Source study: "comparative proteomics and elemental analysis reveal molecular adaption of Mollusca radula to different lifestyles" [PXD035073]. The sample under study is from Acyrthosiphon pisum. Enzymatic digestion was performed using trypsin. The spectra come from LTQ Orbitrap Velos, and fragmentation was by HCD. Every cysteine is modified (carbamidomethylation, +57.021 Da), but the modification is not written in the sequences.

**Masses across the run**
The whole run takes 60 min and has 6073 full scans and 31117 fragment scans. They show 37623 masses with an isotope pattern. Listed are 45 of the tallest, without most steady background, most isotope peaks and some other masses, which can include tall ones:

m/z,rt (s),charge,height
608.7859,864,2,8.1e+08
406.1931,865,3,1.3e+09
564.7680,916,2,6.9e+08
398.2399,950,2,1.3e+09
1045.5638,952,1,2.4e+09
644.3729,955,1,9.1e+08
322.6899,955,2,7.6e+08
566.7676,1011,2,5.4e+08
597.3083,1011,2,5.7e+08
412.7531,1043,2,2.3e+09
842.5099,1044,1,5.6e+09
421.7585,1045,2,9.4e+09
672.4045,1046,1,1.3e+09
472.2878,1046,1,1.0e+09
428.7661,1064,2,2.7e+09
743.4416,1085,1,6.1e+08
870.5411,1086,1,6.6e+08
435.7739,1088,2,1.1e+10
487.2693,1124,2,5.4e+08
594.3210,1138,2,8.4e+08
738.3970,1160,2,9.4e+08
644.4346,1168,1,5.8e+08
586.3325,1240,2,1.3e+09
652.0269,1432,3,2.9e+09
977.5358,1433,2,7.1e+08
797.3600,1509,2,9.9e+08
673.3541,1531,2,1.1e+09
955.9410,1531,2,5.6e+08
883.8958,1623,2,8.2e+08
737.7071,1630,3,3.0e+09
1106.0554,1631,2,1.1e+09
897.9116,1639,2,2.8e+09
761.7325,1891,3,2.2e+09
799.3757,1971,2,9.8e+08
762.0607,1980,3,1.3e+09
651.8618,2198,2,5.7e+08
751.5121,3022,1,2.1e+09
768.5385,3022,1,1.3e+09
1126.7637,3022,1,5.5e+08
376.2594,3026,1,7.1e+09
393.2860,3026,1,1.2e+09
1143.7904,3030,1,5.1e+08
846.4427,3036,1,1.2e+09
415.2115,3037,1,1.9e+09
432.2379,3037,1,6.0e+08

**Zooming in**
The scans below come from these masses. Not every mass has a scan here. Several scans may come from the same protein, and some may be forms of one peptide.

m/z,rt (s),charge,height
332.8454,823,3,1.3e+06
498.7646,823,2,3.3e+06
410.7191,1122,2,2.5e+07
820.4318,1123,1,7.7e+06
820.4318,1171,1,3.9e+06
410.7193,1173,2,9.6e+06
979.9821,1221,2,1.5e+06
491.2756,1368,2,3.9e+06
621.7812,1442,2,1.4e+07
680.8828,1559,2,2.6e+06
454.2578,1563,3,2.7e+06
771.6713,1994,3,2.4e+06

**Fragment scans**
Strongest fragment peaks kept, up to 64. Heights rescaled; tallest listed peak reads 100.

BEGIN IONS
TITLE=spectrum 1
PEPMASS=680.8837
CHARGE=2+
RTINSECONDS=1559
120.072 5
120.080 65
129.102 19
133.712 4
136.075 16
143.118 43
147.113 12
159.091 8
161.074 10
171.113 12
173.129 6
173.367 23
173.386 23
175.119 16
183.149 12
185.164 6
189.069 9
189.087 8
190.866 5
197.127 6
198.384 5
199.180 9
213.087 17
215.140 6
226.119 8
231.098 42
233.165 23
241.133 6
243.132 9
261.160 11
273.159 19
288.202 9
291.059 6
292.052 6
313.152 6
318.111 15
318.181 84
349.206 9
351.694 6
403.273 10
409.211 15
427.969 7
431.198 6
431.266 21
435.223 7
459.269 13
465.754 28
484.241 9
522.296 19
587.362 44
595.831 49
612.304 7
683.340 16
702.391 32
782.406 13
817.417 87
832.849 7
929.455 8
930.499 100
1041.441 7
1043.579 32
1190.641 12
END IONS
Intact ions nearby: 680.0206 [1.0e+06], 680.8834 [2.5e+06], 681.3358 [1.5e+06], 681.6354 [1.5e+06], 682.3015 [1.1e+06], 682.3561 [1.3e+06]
Putative peptide: GLFIIDDKGNLR - 99%
From: thioredoxin-dependent peroxiredoxin (ACYPI002506, C4WSM1)
Identified fragments:
- 120.080: imm. F
- 143.118: a2
- 171.113: b2
- 175.119: y1
- 233.165: internal LF-CO
- 261.160: internal LF
- 288.202: y2
- 318.181: b3
- 351.694: y6(2+)
- 403.273: a4
- 409.211: y7(2+)
- 431.266: b4
- 459.269: y4
- 465.754: y8(2+)
- 522.296: y9(2+)
- 587.362: y5
- 595.831: y10(2+)
- 702.391: y6
- 817.417: y7
- 930.499: y8
- 1043.579: y9

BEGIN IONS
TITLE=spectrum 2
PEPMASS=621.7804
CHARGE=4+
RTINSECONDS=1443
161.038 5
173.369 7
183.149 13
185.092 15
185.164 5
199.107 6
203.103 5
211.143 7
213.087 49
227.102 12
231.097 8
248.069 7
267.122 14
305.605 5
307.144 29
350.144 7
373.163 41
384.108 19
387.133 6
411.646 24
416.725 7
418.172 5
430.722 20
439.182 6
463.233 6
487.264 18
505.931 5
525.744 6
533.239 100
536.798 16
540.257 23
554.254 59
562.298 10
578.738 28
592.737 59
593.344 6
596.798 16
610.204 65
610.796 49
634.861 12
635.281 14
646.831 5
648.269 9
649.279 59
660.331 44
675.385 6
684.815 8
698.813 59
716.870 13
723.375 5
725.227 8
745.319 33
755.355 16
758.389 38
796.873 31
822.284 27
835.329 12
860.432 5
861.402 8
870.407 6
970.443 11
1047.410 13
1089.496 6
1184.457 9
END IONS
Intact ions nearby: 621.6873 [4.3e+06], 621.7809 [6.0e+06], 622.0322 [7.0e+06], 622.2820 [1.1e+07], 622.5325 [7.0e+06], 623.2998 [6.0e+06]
Putative peptide: unassigned

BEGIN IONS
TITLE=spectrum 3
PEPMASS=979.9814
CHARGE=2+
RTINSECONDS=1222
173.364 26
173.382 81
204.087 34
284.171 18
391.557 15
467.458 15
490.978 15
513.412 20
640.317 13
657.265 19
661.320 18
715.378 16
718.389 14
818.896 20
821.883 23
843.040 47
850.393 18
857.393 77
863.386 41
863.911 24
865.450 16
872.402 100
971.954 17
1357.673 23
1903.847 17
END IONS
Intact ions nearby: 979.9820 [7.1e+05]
Putative peptide: unknown

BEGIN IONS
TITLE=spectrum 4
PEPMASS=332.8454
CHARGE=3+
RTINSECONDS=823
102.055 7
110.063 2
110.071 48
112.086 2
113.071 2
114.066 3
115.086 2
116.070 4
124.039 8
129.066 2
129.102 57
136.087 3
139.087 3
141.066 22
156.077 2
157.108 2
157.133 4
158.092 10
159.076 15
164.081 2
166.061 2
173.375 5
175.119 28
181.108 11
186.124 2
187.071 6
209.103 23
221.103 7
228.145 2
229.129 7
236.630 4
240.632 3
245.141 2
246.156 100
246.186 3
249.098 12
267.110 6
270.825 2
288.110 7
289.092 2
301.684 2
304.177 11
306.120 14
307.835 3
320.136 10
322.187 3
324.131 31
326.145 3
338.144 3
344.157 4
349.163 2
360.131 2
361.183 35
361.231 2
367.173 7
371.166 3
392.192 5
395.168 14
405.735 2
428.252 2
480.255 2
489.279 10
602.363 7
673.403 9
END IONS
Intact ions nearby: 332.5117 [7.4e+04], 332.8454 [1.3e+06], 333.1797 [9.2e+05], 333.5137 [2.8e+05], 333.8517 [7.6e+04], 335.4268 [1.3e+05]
Putative peptide: GEHALKDAR - 99%
Identified fragments:
- 102.055: imm. E
- 110.071: imm. H
- 112.086: imm. R-NH3
- 157.108: y1-H2O
- 158.092: y1-NH3
- 159.076: a2
- 175.119: y1
- 181.108: internal HA-CO
- 187.071: b2
- 209.103: internal HA
- 228.145: y2-H2O
- 229.129: y2-NH3
- 236.630: y4-NH3(2+)
- 245.141: y4(2+)
- 246.156: y2
- 249.098: internal EH-H2O
- 267.110: internal EH
- 270.825: y7(3+)
- 301.684: y5(2+)
- 306.120: b3-H2O
- 320.136: internal EHA-H2O
- 322.187: internal HAL
- 324.131: b3
- 338.144: internal EHA
- 344.157: y3-NH3
- 361.183: y3
- 367.173: a4
- 395.168: b4
- 405.735: y7(2+)
- 428.252: internal ALKD
- 489.279: y4
- 602.363: y5
- 673.403: y6

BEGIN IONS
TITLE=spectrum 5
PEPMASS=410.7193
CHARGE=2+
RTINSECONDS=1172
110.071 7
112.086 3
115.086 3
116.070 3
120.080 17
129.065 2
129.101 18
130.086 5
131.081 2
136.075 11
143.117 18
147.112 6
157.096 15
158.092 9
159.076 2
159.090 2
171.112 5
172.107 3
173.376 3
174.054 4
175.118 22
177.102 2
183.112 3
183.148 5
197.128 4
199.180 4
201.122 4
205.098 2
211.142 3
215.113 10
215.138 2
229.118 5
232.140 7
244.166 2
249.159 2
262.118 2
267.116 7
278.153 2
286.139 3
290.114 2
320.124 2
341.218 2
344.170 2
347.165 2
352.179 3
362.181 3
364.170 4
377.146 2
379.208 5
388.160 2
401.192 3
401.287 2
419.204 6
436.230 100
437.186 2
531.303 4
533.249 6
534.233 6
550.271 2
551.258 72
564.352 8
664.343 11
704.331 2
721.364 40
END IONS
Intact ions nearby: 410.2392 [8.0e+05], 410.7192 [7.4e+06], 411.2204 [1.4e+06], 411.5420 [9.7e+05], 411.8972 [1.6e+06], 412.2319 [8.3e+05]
Putative peptide: VGLDNFR - 99%
From: Discoidin domain-containing receptor 2-like (A0A8R2HAK7)
Identified fragments:
- 112.086: imm. R-NH3
- 120.080: imm. F
- 129.101: a2
- 143.117: internal GL-CO
- 157.096: b2
- 158.092: y1-NH3
- 171.112: internal GL
- 175.118: y1
- 201.122: internal LD-CO
- 229.118: internal LD
- 262.118: internal NF
- 286.139: internal GLD
- 352.179: y6-H2O(2+)
- 377.146: internal DNF
- 419.204: y3-NH3
- 436.230: y3
- 533.249: y4-H2O
- 534.233: y4-NH3
- 551.258: y4
- 664.343: y5
- 704.331: y6-NH3
- 721.364: y6

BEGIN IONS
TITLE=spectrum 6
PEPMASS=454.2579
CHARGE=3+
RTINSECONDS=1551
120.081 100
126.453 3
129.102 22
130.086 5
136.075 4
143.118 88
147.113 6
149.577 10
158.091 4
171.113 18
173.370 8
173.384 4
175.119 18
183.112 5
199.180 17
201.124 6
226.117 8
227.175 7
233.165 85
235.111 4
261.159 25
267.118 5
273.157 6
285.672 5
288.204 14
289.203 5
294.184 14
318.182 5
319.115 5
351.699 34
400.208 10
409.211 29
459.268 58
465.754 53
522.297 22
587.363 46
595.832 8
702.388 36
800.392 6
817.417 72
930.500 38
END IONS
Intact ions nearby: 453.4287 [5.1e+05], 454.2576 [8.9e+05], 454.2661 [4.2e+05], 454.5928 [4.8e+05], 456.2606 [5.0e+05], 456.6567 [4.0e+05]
The same neutral mass as scan 1, at another charge and at about the same time. The peaks in common include that scan's y6, y6(2+), y7, y7(2+), y8, y8(2+), y9(2+) and y10(2+).
Putative peptide: GLFIIDDKGNLR - 99%
From: thioredoxin-dependent peroxiredoxin (ACYPI002506, C4WSM1)
Identified fragments:
- 120.081: imm. F
- 143.118: a2
- 158.091: y1-NH3
- 171.113: b2
- 175.119: y1
- 199.180: internal II-CO
- 227.175: internal II
- 233.165: internal LF-CO
- 261.159: internal LF
- 285.672: y5-NH3(2+)
- 288.204: y2
- 294.184: y5(2+)
- 318.182: b3
- 351.699: y6(2+)
- 400.208: y7-H2O(2+)
- 409.211: y7(2+)
- 459.268: y4
- 465.754: y8(2+)
- 522.297: y9(2+)
- 587.363: y5
- 595.832: y10(2+)
- 702.388: y6
- 800.392: y7-NH3
- 817.417: y7
- 930.500: y8

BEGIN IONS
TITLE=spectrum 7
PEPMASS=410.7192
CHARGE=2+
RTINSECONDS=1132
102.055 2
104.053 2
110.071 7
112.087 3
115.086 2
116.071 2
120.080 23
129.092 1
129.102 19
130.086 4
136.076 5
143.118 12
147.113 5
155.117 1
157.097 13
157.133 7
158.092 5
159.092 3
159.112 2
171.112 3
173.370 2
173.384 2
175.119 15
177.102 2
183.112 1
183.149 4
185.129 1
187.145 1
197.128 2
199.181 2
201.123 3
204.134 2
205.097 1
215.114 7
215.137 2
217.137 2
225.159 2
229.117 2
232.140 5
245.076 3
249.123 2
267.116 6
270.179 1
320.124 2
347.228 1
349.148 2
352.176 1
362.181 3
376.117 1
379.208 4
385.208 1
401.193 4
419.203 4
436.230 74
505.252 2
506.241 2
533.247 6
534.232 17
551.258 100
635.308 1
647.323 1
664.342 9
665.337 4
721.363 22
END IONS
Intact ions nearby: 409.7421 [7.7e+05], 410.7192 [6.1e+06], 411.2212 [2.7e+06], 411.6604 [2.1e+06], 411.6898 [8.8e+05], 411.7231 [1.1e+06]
Same precursor as scan 5. The peaks in common include that scan's b2, y1, y3, y4, y5 and y6.
Putative peptide: VGLDNFR - 99%
From: Discoidin domain-containing receptor 2-like (A0A8R2HAK7)
Identified fragments:
- 112.087: imm. R-NH3
- 120.080: imm. F
- 129.102: a2
- 143.118: internal GL-CO
- 157.097: b2
- 158.092: y1-NH3
- 171.112: internal GL
- 175.119: y1
- 201.123: internal LD-CO
- 229.117: internal LD
- 270.179: b3
- 352.176: y6-H2O(2+)
- 385.208: b4
- 419.203: y3-NH3
- 436.230: y3
- 533.247: y4-H2O
- 534.232: y4-NH3
- 551.258: y4
- 664.342: y5
- 721.363: y6

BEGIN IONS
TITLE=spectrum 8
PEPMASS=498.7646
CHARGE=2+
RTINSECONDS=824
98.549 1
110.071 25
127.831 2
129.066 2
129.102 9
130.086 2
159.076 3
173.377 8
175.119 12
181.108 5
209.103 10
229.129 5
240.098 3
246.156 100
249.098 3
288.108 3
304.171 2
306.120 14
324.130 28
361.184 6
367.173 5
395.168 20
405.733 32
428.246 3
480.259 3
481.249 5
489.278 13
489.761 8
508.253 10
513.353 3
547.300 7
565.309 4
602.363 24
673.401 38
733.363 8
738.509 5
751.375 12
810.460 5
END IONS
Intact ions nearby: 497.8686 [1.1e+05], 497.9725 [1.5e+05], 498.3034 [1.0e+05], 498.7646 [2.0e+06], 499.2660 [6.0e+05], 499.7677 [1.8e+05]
Same neutral mass as scan 4, at another charge and at about the same time. The peaks in common include that scan's b4, y1, y2, y3, y4, y5, y6 and y7(2+).
Putative peptide: GEHALKDAR - 99%
Identified fragments:
- 110.071: imm. H
- 159.076: a2
- 175.119: y1
- 181.108: internal HA-CO
- 209.103: internal HA
- 229.129: y2-NH3
- 246.156: y2
- 306.120: b3-H2O
- 324.130: b3
- 361.184: y3
- 367.173: a4
- 395.168: b4
- 405.733: y7(2+)
- 480.259: a5
- 489.278: y4
- 489.761: prec-H2O(2+)
- 508.253: b5
- 602.363: y5
- 673.401: y6
- 733.363: b7-H2O
- 751.375: b7
- 810.460: y7

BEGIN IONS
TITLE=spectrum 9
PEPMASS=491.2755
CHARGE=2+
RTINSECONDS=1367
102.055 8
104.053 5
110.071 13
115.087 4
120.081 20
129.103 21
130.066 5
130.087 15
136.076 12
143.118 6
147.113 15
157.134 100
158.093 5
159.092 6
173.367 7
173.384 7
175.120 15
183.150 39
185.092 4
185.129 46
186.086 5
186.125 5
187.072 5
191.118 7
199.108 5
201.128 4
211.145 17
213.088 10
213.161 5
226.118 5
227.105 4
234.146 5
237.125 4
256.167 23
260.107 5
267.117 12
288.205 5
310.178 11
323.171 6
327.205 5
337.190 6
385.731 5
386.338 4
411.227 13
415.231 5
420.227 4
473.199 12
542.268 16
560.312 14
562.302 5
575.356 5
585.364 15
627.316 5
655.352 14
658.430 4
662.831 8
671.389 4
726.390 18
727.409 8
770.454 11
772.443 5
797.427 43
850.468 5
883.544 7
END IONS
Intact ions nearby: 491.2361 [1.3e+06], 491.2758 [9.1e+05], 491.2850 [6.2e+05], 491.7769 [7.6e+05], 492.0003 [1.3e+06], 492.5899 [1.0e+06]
Putative peptide: ALAALM[Oxidation]TFK - 99%
From: Glutamate dehydrogenase (A0A8R1W312)
Identified fragments:
- 104.053: imm. M
- 120.081: imm. F
- 129.103: y1-H2O
- 130.087: y1-NH3
- 147.113: y1
- 157.134: a2
- 185.129: b2
- 256.167: b3
- 327.205: b4
- 542.268: y4
- 655.352: y5
- 726.390: y6
- 797.427: y7

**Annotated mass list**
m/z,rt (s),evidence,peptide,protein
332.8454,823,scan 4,GEHALKDAR,-
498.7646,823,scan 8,GEHALKDAR,-
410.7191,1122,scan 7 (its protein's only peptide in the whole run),VGLDNFR,Discoidin domain-containing receptor 2-like (A0A8R2HAK7) (rests on one peptide)
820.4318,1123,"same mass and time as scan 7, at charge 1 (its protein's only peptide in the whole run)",VGLDNFR,Discoidin domain-containing receptor 2-like (A0A8R2HAK7) (rests on one peptide)
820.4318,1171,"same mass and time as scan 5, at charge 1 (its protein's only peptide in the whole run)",VGLDNFR,Discoidin domain-containing receptor 2-like (A0A8R2HAK7) (rests on one peptide)
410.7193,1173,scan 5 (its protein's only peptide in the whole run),VGLDNFR,Discoidin domain-containing receptor 2-like (A0A8R2HAK7) (rests on one peptide)
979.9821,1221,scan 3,not assigned,-
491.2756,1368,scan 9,ALAALM[Oxidation]TFK,Glutamate dehydrogenase (A0A8R1W312)
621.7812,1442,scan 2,not assigned,-
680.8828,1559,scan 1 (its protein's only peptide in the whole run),GLFIIDDKGNLR,thioredoxin-dependent peroxiredoxin (C4WSM1) (rests on one peptide)
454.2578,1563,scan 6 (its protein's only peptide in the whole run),GLFIIDDKGNLR,thioredoxin-dependent peroxiredoxin (C4WSM1) (rests on one peptide)
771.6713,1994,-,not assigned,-